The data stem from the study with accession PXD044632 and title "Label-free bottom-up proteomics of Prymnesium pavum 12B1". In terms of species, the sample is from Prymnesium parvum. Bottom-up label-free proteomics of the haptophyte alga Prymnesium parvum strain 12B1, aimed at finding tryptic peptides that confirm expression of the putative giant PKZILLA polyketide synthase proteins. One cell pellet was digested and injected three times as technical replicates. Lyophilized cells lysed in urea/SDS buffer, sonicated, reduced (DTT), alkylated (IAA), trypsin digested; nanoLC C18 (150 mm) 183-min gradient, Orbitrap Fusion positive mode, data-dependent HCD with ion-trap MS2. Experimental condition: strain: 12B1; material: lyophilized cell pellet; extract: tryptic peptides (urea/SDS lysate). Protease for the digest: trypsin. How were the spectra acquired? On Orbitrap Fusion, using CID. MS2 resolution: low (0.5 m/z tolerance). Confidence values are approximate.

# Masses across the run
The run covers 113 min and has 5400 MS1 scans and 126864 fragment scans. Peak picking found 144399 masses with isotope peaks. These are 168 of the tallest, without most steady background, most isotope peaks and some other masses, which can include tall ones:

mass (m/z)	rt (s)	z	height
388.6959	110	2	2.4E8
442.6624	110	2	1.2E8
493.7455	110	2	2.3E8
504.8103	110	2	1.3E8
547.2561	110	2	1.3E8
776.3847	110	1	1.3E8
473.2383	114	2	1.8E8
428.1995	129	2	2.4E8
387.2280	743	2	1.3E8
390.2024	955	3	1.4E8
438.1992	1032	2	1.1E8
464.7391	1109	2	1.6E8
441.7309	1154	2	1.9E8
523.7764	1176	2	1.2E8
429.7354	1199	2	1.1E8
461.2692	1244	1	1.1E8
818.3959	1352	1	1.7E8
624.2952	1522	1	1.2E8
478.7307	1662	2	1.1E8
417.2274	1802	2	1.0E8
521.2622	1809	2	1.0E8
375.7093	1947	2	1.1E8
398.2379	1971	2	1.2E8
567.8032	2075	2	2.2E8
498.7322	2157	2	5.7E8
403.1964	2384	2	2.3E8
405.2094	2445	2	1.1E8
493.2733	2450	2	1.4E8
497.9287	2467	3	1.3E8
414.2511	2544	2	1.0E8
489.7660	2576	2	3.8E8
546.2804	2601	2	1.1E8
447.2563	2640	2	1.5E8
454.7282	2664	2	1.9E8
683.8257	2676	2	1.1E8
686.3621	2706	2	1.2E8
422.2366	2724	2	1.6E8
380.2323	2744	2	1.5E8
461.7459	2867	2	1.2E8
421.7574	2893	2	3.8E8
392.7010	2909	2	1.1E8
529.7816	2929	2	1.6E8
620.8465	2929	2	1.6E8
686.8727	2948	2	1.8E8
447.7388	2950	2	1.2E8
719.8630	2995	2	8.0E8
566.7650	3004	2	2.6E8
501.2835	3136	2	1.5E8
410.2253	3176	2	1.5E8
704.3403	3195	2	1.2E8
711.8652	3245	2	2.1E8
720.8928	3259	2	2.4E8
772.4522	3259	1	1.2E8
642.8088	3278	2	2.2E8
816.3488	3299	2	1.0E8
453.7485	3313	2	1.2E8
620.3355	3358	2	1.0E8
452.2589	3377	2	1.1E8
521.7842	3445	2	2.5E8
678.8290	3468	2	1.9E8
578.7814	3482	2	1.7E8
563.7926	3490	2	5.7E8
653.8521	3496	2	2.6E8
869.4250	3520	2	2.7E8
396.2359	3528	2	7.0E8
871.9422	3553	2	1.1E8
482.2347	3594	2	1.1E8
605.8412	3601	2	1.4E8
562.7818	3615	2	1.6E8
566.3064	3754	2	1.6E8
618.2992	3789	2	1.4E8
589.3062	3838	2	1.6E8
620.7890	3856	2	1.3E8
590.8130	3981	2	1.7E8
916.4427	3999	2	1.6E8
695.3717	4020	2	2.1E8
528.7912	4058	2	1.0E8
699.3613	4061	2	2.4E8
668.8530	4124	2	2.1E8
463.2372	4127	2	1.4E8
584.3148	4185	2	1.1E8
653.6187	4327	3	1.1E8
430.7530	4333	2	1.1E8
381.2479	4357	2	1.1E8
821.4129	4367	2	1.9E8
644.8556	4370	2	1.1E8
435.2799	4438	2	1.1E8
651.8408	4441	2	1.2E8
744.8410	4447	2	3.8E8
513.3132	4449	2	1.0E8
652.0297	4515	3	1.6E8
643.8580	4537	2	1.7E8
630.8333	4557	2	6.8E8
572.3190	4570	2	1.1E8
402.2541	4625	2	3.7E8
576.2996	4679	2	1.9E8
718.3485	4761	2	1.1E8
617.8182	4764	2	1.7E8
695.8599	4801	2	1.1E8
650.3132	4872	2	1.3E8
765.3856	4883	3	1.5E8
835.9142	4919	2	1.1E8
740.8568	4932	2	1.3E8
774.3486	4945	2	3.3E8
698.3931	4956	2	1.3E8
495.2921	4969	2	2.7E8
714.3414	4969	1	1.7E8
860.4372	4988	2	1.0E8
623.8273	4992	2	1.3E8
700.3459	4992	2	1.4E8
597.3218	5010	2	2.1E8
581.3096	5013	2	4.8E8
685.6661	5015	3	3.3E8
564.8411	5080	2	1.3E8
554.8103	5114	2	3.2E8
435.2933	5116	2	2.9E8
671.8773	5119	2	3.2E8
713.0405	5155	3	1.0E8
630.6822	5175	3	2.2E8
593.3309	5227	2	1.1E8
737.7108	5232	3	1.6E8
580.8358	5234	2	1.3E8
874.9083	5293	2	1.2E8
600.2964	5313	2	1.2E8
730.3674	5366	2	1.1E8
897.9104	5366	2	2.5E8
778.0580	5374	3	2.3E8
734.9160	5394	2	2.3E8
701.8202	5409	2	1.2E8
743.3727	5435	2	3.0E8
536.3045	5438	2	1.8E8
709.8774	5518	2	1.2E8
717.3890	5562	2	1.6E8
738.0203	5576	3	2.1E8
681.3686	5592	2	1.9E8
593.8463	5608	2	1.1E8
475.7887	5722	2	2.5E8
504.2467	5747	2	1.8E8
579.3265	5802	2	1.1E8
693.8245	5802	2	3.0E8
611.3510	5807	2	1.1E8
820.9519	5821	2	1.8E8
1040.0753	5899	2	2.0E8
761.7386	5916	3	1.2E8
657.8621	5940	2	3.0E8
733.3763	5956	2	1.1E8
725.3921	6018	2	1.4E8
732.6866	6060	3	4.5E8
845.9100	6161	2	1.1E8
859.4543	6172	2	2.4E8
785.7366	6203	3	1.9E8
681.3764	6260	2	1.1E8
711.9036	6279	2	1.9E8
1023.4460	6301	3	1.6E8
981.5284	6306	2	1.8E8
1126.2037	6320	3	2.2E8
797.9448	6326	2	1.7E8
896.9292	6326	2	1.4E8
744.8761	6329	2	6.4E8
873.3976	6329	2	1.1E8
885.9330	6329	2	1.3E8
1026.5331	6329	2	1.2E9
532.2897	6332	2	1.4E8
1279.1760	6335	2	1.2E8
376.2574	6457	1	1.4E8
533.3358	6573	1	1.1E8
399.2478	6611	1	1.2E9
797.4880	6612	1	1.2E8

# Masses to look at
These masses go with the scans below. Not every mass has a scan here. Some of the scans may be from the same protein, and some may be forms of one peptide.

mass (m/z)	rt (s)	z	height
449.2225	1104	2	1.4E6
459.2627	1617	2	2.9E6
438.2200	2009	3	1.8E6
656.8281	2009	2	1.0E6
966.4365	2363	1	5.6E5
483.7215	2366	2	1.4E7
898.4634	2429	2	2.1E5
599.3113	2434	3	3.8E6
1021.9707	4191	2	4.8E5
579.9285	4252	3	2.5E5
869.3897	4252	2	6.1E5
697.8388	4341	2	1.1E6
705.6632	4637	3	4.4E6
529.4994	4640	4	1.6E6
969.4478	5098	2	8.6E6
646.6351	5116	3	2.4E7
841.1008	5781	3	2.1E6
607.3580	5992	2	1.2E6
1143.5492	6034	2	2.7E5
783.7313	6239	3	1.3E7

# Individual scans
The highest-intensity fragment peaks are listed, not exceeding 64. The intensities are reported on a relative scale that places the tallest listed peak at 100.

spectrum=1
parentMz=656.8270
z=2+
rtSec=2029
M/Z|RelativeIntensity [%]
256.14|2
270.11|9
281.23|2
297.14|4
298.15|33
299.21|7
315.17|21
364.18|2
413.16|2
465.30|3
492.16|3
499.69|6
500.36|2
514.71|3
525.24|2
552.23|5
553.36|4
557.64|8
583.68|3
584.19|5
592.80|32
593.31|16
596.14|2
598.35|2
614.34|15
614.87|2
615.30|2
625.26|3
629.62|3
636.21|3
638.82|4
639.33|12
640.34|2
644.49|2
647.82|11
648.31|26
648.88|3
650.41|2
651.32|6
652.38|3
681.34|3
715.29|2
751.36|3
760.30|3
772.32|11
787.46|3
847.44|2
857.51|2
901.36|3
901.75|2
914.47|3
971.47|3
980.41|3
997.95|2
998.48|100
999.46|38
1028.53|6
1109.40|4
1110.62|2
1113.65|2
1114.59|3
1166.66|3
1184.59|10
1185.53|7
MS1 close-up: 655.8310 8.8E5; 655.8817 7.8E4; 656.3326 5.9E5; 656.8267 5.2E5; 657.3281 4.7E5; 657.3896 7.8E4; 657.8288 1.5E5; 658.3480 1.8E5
Fragment matches: b2-H2O (297.14), b2-NH3 (298.15), b2 (315.17), y11++ (592.80), b5 (598.35), y6 (614.34), precursor-H2O++ (647.82), b6-H2O (681.34), y7 (715.29), y8 (772.32), y9 (901.36), y10 (998.48), y10 M+1 (999.46), y11 (1184.59), y11 M+1 (1185.53)
Candidate sequences:
1. KWPEGTPPSEGK	0.99

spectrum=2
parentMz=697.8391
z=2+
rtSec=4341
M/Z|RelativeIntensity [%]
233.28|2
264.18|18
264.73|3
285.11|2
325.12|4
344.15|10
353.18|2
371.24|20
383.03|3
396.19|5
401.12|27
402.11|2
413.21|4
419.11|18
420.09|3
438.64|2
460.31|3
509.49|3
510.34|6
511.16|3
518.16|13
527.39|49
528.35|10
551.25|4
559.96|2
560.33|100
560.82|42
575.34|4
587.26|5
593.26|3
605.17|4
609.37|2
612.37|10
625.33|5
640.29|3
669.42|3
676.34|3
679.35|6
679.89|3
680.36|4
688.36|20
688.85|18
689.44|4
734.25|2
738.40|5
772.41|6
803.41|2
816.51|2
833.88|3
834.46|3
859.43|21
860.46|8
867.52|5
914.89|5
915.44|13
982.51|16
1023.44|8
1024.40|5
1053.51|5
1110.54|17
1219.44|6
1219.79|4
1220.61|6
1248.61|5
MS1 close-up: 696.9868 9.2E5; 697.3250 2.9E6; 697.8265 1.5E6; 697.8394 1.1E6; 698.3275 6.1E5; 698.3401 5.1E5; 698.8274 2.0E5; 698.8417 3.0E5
Fragment matches: b3 (285.11), b4-NH3 (325.12), b5-NH3 (396.19), b5 (413.21), y4 (460.31), b6-H2O (510.34), y9++ (527.39), y5 (575.34), y11++ (612.37), b7-NH3 (640.29), y12++ (669.42), precursor-H2O++ (688.85), y6 (738.40), b8-NH3 (803.41), y7 (867.52), y8 (982.51), y9 (1053.51), y10 (1110.54), a12 (1220.61), b12 (1248.61)
Candidate sequences:
1. GNLGADEYDTIVK	0.99

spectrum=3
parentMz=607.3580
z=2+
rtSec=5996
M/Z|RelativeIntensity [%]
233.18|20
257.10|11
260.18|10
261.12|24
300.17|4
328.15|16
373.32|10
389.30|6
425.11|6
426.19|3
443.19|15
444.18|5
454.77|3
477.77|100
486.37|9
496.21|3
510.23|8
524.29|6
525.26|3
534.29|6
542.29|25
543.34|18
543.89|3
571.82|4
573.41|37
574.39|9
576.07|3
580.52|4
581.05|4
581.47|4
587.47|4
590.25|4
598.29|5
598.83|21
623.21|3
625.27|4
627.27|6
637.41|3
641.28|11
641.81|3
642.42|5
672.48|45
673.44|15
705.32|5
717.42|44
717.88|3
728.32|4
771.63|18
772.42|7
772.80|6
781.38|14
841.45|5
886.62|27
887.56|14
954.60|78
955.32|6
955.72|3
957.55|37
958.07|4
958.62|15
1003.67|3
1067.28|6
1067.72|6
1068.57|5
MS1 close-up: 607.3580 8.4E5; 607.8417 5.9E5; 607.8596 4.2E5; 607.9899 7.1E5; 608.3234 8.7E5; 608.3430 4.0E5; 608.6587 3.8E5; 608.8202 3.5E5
Fragment matches: b3 (257.10), y2 (260.18), a4 (300.17), b4 (328.15), y3 (373.32), b5-H2O (425.11), b5 (443.19), b5 M+1 (444.18), y4 (486.37), b6-H2O (524.29), b6 (542.29), y11++ (571.82), y5 (573.41), y5 M+1 (574.39), b7 (641.28), y6 (672.48), y6 M+1 (673.44), b8 (728.32), y7 (771.63), b9 (841.45), y8 (886.62), y8 M+1 (887.56), b10 (954.60), y9 (957.55)
Candidate sequences:
1. AGQADVVSLLLK	0.99

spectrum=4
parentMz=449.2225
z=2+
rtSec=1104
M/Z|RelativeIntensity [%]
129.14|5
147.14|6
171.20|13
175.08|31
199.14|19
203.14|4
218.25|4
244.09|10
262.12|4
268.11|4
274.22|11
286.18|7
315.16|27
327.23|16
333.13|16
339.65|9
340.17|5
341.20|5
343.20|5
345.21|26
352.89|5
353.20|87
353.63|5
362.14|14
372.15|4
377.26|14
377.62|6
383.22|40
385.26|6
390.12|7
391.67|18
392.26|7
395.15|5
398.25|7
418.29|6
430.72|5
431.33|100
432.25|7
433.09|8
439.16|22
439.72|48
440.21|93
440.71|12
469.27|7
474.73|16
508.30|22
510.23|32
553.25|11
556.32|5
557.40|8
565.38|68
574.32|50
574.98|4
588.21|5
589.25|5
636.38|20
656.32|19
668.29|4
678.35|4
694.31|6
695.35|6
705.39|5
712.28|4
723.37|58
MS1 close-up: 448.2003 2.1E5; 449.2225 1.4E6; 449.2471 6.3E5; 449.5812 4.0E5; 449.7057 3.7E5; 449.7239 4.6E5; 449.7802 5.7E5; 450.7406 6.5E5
Fragment matches: a2 (147.14), y1 or b2 (175.08), b3-H2O (244.09), b3 (262.12), y2 (274.22), b4-H2O (315.16), y3-H2O (327.23), b4 (333.13), y3 (345.21), a5 or y7++ (362.14), b5-H2O (372.15), b5 (390.12), precursor-H2O++ (440.21), y4 (508.30), b6 (553.25), y5 (565.38), y6 (636.38), y7 (723.37)
Candidate sequences:
1. SSSAGYAVR	0.99

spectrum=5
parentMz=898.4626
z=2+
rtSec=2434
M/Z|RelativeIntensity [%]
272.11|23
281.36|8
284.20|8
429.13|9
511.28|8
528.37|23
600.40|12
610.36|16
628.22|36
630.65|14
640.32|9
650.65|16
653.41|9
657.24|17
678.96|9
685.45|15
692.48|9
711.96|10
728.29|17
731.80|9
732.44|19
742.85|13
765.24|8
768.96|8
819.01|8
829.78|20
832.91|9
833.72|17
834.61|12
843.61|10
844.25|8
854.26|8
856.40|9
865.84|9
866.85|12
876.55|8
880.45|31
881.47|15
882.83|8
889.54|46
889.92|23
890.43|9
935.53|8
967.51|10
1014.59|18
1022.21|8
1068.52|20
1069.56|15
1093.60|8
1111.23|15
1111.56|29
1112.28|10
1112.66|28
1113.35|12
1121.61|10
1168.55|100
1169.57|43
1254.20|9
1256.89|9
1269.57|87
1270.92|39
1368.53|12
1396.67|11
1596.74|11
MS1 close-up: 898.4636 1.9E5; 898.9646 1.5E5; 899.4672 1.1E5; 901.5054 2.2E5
Fragment matches: y2 (272.11), b3-H2O (281.36), y5-NH3 (511.28), y5 (528.37), a6 (600.40), b6-H2O or y6-NH3 (610.36), b6 (628.22), a7 (657.24), b7 (685.45), y7 (728.29), b8-NH3 (765.24), y8 (843.61), precursor-H2O++ (889.54), b10-H2O (935.53), y10 (1014.59), b11 (1068.52), b11 M+1 (1069.56), y11-H2O (1093.60), y11 (1111.56), y12 (1168.55), y13 (1269.57), y14 (1368.53), b14 (1396.67), y16 (1596.74)
Candidate sequences:
1. KAVEVTGPNGDTVQGAPR	0.99

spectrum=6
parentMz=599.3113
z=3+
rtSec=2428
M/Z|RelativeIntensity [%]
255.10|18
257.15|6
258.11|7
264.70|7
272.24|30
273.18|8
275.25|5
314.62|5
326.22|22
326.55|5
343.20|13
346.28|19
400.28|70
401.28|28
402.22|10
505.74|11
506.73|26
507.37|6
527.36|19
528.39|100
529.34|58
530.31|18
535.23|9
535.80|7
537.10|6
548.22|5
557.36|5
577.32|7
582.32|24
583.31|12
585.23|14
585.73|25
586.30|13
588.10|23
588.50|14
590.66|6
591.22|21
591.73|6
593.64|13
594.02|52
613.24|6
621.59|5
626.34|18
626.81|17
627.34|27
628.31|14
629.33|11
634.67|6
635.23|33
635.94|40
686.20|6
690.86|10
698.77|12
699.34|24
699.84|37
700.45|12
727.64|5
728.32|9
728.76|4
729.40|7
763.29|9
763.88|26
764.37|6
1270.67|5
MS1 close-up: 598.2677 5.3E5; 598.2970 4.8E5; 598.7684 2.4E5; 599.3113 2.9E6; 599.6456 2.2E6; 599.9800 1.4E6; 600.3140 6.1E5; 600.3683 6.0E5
The same neutral mass as scan 5, at another charge and at about the same time. Recurring here: scan 5's y2, y5 and y7.
Fragment matches: y2 (272.24), y3-NH3 (326.22), y3 (343.20), y4 (400.28), b5 (527.36), y5 (528.39), b11++ (535.23), b12++ (585.73), precursor-H2O+++ (593.64), y6 (627.34), y6 M+1 (628.31), y13++ or b13++ (635.23), b14++ (699.34), b15++ (727.64), y7 (728.32), b16++ (763.29)
Candidate sequences:
1. KAVEVTGPNGDTVQGAPR	0.99

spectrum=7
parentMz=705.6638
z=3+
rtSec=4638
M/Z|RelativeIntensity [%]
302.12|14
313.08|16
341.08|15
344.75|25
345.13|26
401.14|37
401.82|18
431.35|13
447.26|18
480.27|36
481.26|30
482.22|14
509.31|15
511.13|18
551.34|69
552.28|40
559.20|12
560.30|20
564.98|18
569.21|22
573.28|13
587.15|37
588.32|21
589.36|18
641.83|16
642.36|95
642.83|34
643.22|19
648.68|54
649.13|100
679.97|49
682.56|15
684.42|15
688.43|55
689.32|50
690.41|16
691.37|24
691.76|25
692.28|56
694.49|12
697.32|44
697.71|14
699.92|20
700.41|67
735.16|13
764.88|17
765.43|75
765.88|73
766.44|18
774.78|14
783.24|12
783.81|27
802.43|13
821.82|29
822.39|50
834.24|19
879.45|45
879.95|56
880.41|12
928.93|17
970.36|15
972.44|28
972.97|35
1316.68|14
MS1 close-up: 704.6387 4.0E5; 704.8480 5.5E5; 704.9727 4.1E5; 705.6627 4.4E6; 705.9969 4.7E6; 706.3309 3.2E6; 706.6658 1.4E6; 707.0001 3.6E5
Fragment matches: b4-H2O (341.08), y6++ (344.75), y4 (480.27), y9++ (509.31), y5 (551.34), b6-H2O (569.21), y10++ (573.28), b6 (587.15), y11++ (641.83), y12-H2O++ (682.56), y6 (688.43), y12++ (691.76), precursor-H2O+++ (699.92), y13++ (764.88), b14++ (783.24), y14++ (821.82), b9 (970.36), y17++ (972.44)
Candidate sequences:
1. GDGEDLFVHQSEIHATGFR	0.99

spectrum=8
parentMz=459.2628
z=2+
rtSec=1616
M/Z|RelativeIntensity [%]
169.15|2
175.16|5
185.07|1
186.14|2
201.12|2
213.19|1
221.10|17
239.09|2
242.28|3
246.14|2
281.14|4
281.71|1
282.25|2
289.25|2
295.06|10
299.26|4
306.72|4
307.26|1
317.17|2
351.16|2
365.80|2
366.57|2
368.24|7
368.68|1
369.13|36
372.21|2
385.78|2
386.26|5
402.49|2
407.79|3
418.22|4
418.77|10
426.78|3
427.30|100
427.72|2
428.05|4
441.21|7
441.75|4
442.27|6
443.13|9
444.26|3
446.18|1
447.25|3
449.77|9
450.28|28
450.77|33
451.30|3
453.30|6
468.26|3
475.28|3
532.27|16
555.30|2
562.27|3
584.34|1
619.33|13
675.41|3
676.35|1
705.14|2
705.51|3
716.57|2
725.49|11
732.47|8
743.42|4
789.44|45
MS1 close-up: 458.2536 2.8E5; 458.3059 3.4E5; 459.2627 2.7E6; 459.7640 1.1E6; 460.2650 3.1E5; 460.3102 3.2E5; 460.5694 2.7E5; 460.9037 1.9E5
Fragment matches: nothing assigned
Candidate sequences: none found

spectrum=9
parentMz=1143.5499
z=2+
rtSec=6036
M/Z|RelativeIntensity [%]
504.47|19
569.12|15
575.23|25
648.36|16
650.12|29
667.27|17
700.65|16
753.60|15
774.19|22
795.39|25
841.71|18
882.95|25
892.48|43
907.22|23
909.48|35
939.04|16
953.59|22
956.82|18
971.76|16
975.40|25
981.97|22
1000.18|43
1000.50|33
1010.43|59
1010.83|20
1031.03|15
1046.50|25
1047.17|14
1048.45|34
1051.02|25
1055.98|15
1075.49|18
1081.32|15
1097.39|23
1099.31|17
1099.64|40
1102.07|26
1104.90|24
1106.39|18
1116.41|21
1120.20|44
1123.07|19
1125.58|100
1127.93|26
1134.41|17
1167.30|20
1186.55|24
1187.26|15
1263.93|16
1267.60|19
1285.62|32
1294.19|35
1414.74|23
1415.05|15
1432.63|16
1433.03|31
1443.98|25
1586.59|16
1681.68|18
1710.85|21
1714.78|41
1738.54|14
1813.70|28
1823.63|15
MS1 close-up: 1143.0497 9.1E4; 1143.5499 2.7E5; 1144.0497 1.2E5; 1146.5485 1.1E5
Fragment matches: y5 (575.23), y8 or b10 (1000.18), y9 or b11 (1099.31), y10 or b12 (1186.55), b13-H2O or y11-H2O (1267.60), y11 (1285.62), y12 (1414.74), b14 (1432.63), y14 (1586.59), b16 (1710.85), y15 (1714.78), y16 (1813.70)
Candidate sequences:
1. IDSGVVQGDEVSVFYDPM(ox)IAK via the M+1 peak	0.80
2. IDSGVVQGDEVSVFYDP(ox)MIAK via the M+1 peak	0.20
The peaks do not settle the modification site.

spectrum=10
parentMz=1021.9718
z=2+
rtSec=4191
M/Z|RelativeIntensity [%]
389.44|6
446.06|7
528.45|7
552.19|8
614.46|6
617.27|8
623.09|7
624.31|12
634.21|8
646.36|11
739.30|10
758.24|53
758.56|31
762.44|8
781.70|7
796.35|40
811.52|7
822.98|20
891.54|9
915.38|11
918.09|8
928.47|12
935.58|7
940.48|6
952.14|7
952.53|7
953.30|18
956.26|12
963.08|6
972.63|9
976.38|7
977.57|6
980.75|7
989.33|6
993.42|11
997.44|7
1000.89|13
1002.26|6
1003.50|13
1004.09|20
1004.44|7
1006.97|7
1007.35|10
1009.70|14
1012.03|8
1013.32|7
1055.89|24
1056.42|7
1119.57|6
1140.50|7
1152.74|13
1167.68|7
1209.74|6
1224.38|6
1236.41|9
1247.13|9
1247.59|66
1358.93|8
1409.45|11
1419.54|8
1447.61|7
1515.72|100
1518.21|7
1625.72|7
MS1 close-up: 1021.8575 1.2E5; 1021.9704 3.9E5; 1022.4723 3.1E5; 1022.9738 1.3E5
Fragment matches: y3 (389.44), b5 (528.45), y6-NH3 (617.27), y11++ (624.31), y6 (634.21), y14++ (758.24), y7 (762.44), b8 (796.35), y15++ (822.98), y8 (891.54), y18++ or a10 (993.42), b10-H2O (1003.50), b11 (1152.74), y11 (1247.59), b13 (1409.45), y14 (1515.72)
Candidate sequences:
1. GLEVEPGNPQMEQASSDVR	0.90

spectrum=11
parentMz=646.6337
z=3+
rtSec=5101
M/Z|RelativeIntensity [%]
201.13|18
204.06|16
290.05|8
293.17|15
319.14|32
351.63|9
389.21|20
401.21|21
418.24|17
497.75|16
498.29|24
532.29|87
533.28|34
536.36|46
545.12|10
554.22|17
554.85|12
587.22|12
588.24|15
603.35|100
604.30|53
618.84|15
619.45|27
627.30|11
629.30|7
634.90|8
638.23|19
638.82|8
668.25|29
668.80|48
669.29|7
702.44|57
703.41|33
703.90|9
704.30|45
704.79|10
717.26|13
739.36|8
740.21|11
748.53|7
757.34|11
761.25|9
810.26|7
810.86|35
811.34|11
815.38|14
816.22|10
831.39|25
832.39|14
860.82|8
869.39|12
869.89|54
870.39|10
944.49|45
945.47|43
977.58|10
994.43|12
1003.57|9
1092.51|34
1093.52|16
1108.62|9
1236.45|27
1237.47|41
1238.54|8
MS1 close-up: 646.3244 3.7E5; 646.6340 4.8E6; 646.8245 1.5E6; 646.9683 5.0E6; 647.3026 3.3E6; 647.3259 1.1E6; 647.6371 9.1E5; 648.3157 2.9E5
Fragment matches: b2 (201.13), y2 (204.06), y3 (319.14), b4 (401.21), y4 (418.24), y9++ (497.75), y5 (532.29), y5 M+1 (533.28), b10++ (554.22), b6 (587.22), y6 (603.35), b11++ (618.84), b12++ (668.25), y7 (702.44), y7 M+1 (703.41), b13++ (704.30), b15++ (810.86), b8 (815.38), y8 (831.39), y8 M+1 (832.39), y16++ (869.89), b9 (944.49), y9 (994.43), b11 (1236.45)
Candidate sequences:
1. SLAEGEEVEYEVANVDGK	0.99

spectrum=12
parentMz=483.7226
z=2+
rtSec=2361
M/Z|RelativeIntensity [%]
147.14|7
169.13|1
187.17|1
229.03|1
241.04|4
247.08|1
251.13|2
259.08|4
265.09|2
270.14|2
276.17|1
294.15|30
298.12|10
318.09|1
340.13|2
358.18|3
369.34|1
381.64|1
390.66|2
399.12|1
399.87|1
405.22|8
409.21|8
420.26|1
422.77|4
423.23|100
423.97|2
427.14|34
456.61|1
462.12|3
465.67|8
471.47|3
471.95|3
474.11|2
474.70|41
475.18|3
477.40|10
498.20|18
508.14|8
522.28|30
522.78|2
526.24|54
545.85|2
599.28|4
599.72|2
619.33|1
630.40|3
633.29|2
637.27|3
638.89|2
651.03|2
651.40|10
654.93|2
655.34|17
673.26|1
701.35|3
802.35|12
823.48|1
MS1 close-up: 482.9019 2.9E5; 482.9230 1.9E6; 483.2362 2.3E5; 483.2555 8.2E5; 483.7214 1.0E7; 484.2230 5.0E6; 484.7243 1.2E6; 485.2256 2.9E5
Fragment matches: y1 (147.14), y2 (294.15), b3-H2O (298.12), y3-H2O (405.22), y3 (423.23), b4-H2O (427.14), precursor-H2O++ (474.70), y4 (522.28), b5-H2O (526.24), y5-H2O (633.29), y5 (651.40), b6-H2O (655.34), b7-H2O (802.35)
Candidate sequences:
1. EGEEVEFK	0.99

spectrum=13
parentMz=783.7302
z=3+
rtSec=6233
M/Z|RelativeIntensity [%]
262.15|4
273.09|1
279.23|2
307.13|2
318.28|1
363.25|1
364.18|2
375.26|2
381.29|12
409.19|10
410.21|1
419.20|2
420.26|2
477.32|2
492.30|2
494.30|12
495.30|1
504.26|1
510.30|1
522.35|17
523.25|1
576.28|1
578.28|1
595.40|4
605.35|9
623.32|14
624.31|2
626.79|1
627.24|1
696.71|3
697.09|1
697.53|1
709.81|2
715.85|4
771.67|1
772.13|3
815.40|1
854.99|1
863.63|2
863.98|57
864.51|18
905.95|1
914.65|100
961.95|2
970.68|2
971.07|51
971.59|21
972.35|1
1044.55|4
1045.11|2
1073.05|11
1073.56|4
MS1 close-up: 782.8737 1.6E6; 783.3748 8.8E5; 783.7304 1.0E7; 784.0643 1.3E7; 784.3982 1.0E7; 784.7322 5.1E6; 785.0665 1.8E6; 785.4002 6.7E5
Fragment matches: b3 (262.15), a4 (381.29), b4 (409.19), b4 M+1 (410.21), a5 (494.30), b5 (522.35), b5 M+1 (523.25), a6 (595.40), b6-H2O (605.35), b6 (623.32), b6 M+1 (624.31), y19+++ (696.71), y20+++ (715.85), y16++ (863.98), y17++ (914.65), y18++ (971.07), y19++ (1044.55), y20++ (1073.05)
Candidate sequences:
1. GFGFITPANGTDDLFVHQTAIK	0.90

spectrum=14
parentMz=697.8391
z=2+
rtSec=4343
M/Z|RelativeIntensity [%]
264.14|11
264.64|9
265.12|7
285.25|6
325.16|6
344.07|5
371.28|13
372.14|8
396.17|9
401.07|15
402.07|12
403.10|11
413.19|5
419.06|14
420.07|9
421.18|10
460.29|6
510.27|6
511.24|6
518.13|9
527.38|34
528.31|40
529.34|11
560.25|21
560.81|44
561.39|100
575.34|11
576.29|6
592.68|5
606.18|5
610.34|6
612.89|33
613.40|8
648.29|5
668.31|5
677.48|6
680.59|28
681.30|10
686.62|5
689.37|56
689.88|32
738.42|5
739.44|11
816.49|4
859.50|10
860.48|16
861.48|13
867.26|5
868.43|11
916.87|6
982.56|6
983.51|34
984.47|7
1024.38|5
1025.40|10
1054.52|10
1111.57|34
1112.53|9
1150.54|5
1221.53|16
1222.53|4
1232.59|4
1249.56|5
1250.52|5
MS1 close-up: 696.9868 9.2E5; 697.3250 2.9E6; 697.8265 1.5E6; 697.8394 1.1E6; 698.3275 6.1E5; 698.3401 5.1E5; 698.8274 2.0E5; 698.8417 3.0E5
Same precursor as scan 2 and at about the same time. The peaks in common include that scan's b3, b5, y4, y5, y6, y7, y8 and y9++.
Fragment matches: b3 (285.25), b4-NH3 (325.16), b5-NH3 (396.17), b5 (413.19), y4 (460.29), b6-H2O (510.27), b6-NH3 (511.24), y9++ (527.38), b6 (528.31), b6 M+1 (529.34), y5 (575.34), y6 (738.42), y7 (867.26), y8 (982.56)
Candidate sequences:
1. GNLGADEYDTIVK	0.98

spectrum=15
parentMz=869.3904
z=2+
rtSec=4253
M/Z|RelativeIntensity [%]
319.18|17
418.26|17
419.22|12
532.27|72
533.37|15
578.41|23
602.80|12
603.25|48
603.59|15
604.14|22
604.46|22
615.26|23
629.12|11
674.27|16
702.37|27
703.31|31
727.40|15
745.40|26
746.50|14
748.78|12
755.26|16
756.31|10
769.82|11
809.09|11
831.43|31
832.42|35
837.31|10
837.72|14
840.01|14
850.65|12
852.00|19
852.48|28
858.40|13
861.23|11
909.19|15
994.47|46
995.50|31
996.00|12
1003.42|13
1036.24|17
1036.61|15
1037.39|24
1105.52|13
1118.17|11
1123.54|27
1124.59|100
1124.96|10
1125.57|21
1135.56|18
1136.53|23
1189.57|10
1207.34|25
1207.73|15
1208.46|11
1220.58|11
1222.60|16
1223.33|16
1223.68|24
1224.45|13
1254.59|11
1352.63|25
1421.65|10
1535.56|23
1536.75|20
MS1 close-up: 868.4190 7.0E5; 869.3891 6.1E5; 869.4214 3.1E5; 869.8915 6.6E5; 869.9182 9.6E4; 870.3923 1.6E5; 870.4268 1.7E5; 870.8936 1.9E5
Relative to scan 11, the neutral mass is about 200.11 Da lighter. The peaks in common include that scan's y3, y4, y5, y6, y7, y8 and y9. Shifted by that mass: that scan's b8 to 615.26 (b6 here).
Fragment matches: y3 (319.18), y4 (418.26), y5 (532.27), y5 M+1 (533.37), y6 (603.25), b6 (615.26), y7 (702.37), y8 (831.43), y9 (994.47), y9 M+1 (995.50), y10-H2O (1105.52), y10 (1123.54), b10 (1135.56), y11 (1222.60)
Candidate sequences:
1. AEGEEVEYEVANVDGK	0.99

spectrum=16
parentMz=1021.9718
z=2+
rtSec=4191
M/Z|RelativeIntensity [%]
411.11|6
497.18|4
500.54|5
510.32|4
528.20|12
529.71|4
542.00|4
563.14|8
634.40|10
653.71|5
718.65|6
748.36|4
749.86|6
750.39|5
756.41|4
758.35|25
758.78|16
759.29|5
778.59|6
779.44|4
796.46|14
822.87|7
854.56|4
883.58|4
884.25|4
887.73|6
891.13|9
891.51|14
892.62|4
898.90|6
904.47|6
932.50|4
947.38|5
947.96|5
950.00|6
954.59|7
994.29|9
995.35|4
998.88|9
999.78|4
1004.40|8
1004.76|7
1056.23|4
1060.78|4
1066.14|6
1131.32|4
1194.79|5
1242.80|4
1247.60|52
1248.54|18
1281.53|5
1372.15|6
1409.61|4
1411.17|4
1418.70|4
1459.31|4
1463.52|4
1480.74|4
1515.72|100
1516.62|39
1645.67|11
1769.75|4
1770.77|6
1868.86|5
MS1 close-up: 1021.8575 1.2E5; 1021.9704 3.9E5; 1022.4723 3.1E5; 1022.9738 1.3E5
Same precursor as scan 10 and at about the same time. The peaks in common include that scan's b8, b13, y6, y8, y11, y14, y14++ and y15++.
Fragment matches: b5-H2O (510.32), b5 (528.20), y5 (563.14), y6 (634.40), y14++ (758.35), b8-H2O (778.59), b8 (796.46), y15++ (822.87), y8 (891.51), y8 M+1 (892.62), b10-NH3 or y9-H2O (1004.40), y11 (1247.60), y11 M+1 (1248.54), b12 (1281.53), b13 (1409.61), y13 (1418.70), b14 (1480.74), y14 (1515.72), y14 M+1 (1516.62), b17 (1769.75), b18 (1868.86)
Candidate sequences:
1. GLEVEPGNPQMEQASSDVR	0.99

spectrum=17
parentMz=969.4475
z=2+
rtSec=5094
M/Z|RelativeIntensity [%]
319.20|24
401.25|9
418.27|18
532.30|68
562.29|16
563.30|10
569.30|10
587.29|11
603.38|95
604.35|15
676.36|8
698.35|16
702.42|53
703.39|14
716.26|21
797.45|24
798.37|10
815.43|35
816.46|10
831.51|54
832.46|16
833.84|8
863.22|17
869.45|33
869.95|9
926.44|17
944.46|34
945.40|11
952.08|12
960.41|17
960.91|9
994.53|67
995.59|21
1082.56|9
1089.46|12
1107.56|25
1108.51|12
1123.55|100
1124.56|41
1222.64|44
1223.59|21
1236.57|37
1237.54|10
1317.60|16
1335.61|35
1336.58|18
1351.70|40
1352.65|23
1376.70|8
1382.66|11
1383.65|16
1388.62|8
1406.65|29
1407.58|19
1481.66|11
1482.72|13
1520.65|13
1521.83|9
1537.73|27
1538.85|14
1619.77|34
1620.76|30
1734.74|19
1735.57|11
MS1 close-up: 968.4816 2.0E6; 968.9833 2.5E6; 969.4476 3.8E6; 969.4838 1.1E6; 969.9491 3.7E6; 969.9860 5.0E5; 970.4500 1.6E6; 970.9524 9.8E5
Same neutral mass as scan 11, at another charge and at about the same time. Shared peaks include that scan's y3, y4, y5, y6, y7, y8, y9 and y16++.
Fragment matches: y3 (319.20), b4 (401.25), y4 (418.27), y5 (532.30), y10++ (562.29), b6-H2O (569.30), b6 (587.29), y6 (603.38), y6 M+1 (604.35), y12++ (676.36), b7-H2O (698.35), y7 (702.42), y7 M+1 (703.39), b7 (716.26), b8-H2O (797.45), b8-H2O M+1 (798.37), b8 (815.43), b8 M+1 (816.46), y8 (831.51), y8 M+1 (832.46), y15++ (833.84), y16++ (869.45), b9-H2O (926.44), b9 (944.46), b9 M+1 (945.40), precursor-H2O++ (960.41), y9 (994.53), y9 M+1 (995.59), b10-H2O (1089.46), b10 (1107.56), b10 M+1 (1108.51), y10 (1123.55), y10 M+1 (1124.56), y11 (1222.64), y11 M+1 (1223.59), b11 (1236.57), b11 M+1 (1237.54), b12-H2O (1317.60), b12 (1335.61), b12 M+1 (1336.58), y12 (1351.70), y12 M+1 (1352.65), b13-H2O (1388.62), b13 (1406.65), b13 M+1 (1407.58), b14 (1520.65), b14 M+1 (1521.83), y14 (1537.73), y14 M+1 (1538.85), b15 (1619.77), b15 M+1 (1620.76), b16 (1734.74), b16 M+1 (1735.57)
Candidate sequences:
1. SLAEGEEVEYEVANVDGK	0.99

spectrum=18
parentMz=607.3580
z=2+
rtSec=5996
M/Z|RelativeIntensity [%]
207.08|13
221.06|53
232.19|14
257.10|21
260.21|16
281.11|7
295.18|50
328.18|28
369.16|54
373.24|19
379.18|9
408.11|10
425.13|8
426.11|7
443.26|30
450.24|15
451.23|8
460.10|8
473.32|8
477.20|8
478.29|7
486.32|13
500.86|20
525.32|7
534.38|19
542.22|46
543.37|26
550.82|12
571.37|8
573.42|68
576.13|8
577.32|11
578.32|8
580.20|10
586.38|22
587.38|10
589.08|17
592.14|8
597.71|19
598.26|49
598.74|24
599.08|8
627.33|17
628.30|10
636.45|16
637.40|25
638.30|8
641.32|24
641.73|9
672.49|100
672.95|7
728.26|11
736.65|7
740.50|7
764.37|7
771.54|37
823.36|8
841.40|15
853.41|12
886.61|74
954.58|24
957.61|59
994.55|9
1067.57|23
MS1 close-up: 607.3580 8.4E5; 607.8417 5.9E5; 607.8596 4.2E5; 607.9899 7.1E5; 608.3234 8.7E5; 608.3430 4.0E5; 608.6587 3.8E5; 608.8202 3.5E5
Same precursor as scan 3 and at about the same time. Recurring here: that scan's y2, y3, y4, y5, y6, y7, y8 and y9.
Fragment matches: b3 (257.10), y2 (260.21), b4 (328.18), y3 (373.24), b5-H2O (425.13), b5 (443.26), y4 (486.32), b6-NH3 (525.32), b6 (542.22), y5 (573.42), precursor-H2O++ (598.26), b7 (641.32), y6 (672.49), b8 (728.26), y7 (771.54), b9-H2O (823.36), b9 (841.40), y8 (886.61), b10 (954.58), y9 (957.61), b11 (1067.57)
Candidate sequences:
1. AGQADVVSLLLK	0.99

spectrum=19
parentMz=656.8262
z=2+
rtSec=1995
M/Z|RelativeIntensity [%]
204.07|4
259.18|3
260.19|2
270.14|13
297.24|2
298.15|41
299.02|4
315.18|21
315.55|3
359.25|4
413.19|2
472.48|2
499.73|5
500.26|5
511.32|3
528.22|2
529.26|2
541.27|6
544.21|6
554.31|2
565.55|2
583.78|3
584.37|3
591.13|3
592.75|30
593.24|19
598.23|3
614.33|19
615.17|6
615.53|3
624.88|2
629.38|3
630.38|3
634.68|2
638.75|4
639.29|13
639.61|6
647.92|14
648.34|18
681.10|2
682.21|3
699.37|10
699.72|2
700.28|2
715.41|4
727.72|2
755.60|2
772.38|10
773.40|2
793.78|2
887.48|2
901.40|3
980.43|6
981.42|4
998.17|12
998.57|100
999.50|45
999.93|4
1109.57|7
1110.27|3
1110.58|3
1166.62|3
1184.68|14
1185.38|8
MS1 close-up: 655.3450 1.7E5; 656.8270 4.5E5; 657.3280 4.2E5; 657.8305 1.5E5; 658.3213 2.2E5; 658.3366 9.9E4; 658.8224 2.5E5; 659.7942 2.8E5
Same precursor as scan 1. The peaks in common include that scan's b5, y6, y7, y8, y9, y10, y11 and y11++.
Fragment matches: y2 (204.07), b2-H2O (297.24), b2-NH3 (298.15), b2 (315.18), y10++ (499.73), y5-NH3 (500.26), b4 (541.27), y11++ (592.75), b5 (598.23), y6 (614.33), y6 M+1 (615.17), precursor-H2O++ (647.92), b6 (699.37), y7 (715.41), y8 (772.38), y8 M+1 (773.40), y9 (901.40), y10 (998.57), y10 M+1 (999.50), b10 (1109.57), y11 (1184.68)
Candidate sequences:
1. KWPEGTPPSEGK	0.99

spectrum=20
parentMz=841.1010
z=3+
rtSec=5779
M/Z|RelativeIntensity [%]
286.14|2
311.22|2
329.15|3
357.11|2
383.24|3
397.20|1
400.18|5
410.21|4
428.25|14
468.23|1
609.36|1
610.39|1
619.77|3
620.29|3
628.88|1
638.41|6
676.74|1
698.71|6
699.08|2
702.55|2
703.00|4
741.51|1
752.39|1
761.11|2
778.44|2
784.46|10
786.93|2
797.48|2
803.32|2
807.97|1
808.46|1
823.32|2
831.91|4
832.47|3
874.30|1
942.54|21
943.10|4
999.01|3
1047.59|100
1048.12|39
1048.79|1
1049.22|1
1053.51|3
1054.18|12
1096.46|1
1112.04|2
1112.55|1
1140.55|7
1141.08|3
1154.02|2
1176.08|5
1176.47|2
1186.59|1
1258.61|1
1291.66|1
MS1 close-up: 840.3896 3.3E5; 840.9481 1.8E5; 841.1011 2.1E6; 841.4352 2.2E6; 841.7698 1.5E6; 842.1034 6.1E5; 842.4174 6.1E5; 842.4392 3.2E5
Fragment matches: y3-H2O (357.11), a5 (400.18), b5-H2O (410.21), b5 (428.25), b7-H2O (620.29), b7 (638.41), y22+++ (784.46), y17++ (942.54), y18++ (999.01), y19++ (1047.59), y20++ (1112.04), y21++ (1140.55), y22++ (1176.08)
Candidate sequences:
1. VAAGEPLPLTQDQLTLAGHSFEAR	0.90

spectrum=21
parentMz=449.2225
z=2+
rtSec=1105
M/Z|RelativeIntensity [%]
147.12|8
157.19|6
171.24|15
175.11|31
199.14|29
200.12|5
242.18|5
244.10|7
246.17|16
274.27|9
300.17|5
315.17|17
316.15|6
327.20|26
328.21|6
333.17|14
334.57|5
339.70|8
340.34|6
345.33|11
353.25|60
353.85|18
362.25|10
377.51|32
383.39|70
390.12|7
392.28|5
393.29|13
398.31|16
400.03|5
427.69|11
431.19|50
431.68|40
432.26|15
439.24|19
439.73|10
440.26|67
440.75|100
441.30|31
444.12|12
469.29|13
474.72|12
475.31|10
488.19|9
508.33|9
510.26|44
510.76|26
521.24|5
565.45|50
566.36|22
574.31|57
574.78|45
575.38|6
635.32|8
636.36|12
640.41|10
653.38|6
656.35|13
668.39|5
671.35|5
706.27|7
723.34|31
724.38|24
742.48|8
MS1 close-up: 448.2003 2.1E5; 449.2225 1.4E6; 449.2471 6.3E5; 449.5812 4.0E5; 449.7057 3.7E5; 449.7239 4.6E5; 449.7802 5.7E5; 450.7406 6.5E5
The same precursor as scan 4 and at about the same time. Recurring here: that scan's b4, b5, y2, y3, y4, y5, y6 and y7.
Fragment matches: a2 (147.12), y1 or b2 (175.11), b3-H2O (244.10), y2 (274.27), b4-H2O (315.17), y3-H2O (327.20), b4 (333.17), y3 (345.33), b5 (390.12), precursor-H2O++ (440.26), y4 (508.33), y5 (565.45), y5 M+1 (566.36), y6 (636.36), y7 (723.34)
Candidate sequences:
1. SSSAGYAVR	0.99

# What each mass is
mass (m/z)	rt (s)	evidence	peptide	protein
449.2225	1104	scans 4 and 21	SSSAGYAVR	Uncharacterized protein (A0AB34J781)
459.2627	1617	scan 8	unassigned	-
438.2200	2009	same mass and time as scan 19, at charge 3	KWPEGTPPSEGK	CSD domain-containing protein (A0AB34J5C2)
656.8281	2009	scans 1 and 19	KWPEGTPPSEGK	CSD domain-containing protein (A0AB34J5C2)
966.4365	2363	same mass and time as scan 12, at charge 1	EGEEVEFK	CSD domain-containing protein (A0AB34J5C2)
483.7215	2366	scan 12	EGEEVEFK	CSD domain-containing protein (A0AB34J5C2)
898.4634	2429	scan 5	KAVEVTGPNGDTVQGAPR	CSD domain-containing protein (A0AB34J5C2)
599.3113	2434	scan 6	KAVEVTGPNGDTVQGAPR	CSD domain-containing protein (A0AB34J5C2)
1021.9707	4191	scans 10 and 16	GLEVEPGNPQMEQASSDVR	Uncharacterized protein (A0AB34J587)
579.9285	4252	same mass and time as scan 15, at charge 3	AEGEEVEYEVANVDGK	CSD domain-containing protein (A0AB34J5C2)
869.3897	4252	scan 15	AEGEEVEYEVANVDGK	CSD domain-containing protein (A0AB34J5C2)
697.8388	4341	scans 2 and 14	GNLGADEYDTIVK	Uncharacterized protein (A0AB34J587)
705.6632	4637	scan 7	GDGEDLFVHQSEIHATGFR	CSD domain-containing protein (A0AB34J5C2)
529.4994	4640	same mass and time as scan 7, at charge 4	GDGEDLFVHQSEIHATGFR	CSD domain-containing protein (A0AB34J5C2)
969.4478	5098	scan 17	SLAEGEEVEYEVANVDGK	CSD domain-containing protein (A0AB34J5C2)
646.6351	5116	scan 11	SLAEGEEVEYEVANVDGK	CSD domain-containing protein (A0AB34J5C2)
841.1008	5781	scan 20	VAAGEPLPLTQDQLTLAGHSFEAR	Uncharacterized protein (A0AB34J781)
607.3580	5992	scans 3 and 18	AGQADVVSLLLK	Uncharacterized protein (A0AB34J587)
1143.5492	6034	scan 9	IDSGVVQGDEVSVFYDPM(ox)IAK via the M+1 peak (site uncertain)	Uncharacterized protein (A0AB34J781)
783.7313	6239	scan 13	GFGFITPANGTDDLFVHQTAIK	CSD domain-containing protein (A0AB34J5C2)

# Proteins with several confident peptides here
- Scans 1, 5, 6, 7, 11, 12, 13, 15, 17 and 19: 7 peptides of CSD domain-containing protein (AB1Y20_005265, A0AB34J5C2). These scans cover residues 17-38, 44-61, 91-102, 123-141, 145-152 and 161-178 of its 190 residues.
- Scans 2, 3, 10, 14, 16 and 18: 3 peptides of Uncharacterized protein (AB1Y20_005106, A0AB34J587). These scans cover residues 96-114, 163-174 and 240-252 of its 469 residues.
- Scans 4, 9, 20 and 21: 3 peptides of Uncharacterized protein (AB1Y20_003520, A0AB34J781). These scans cover residues 321-344 and 381-410 of its 733 residues.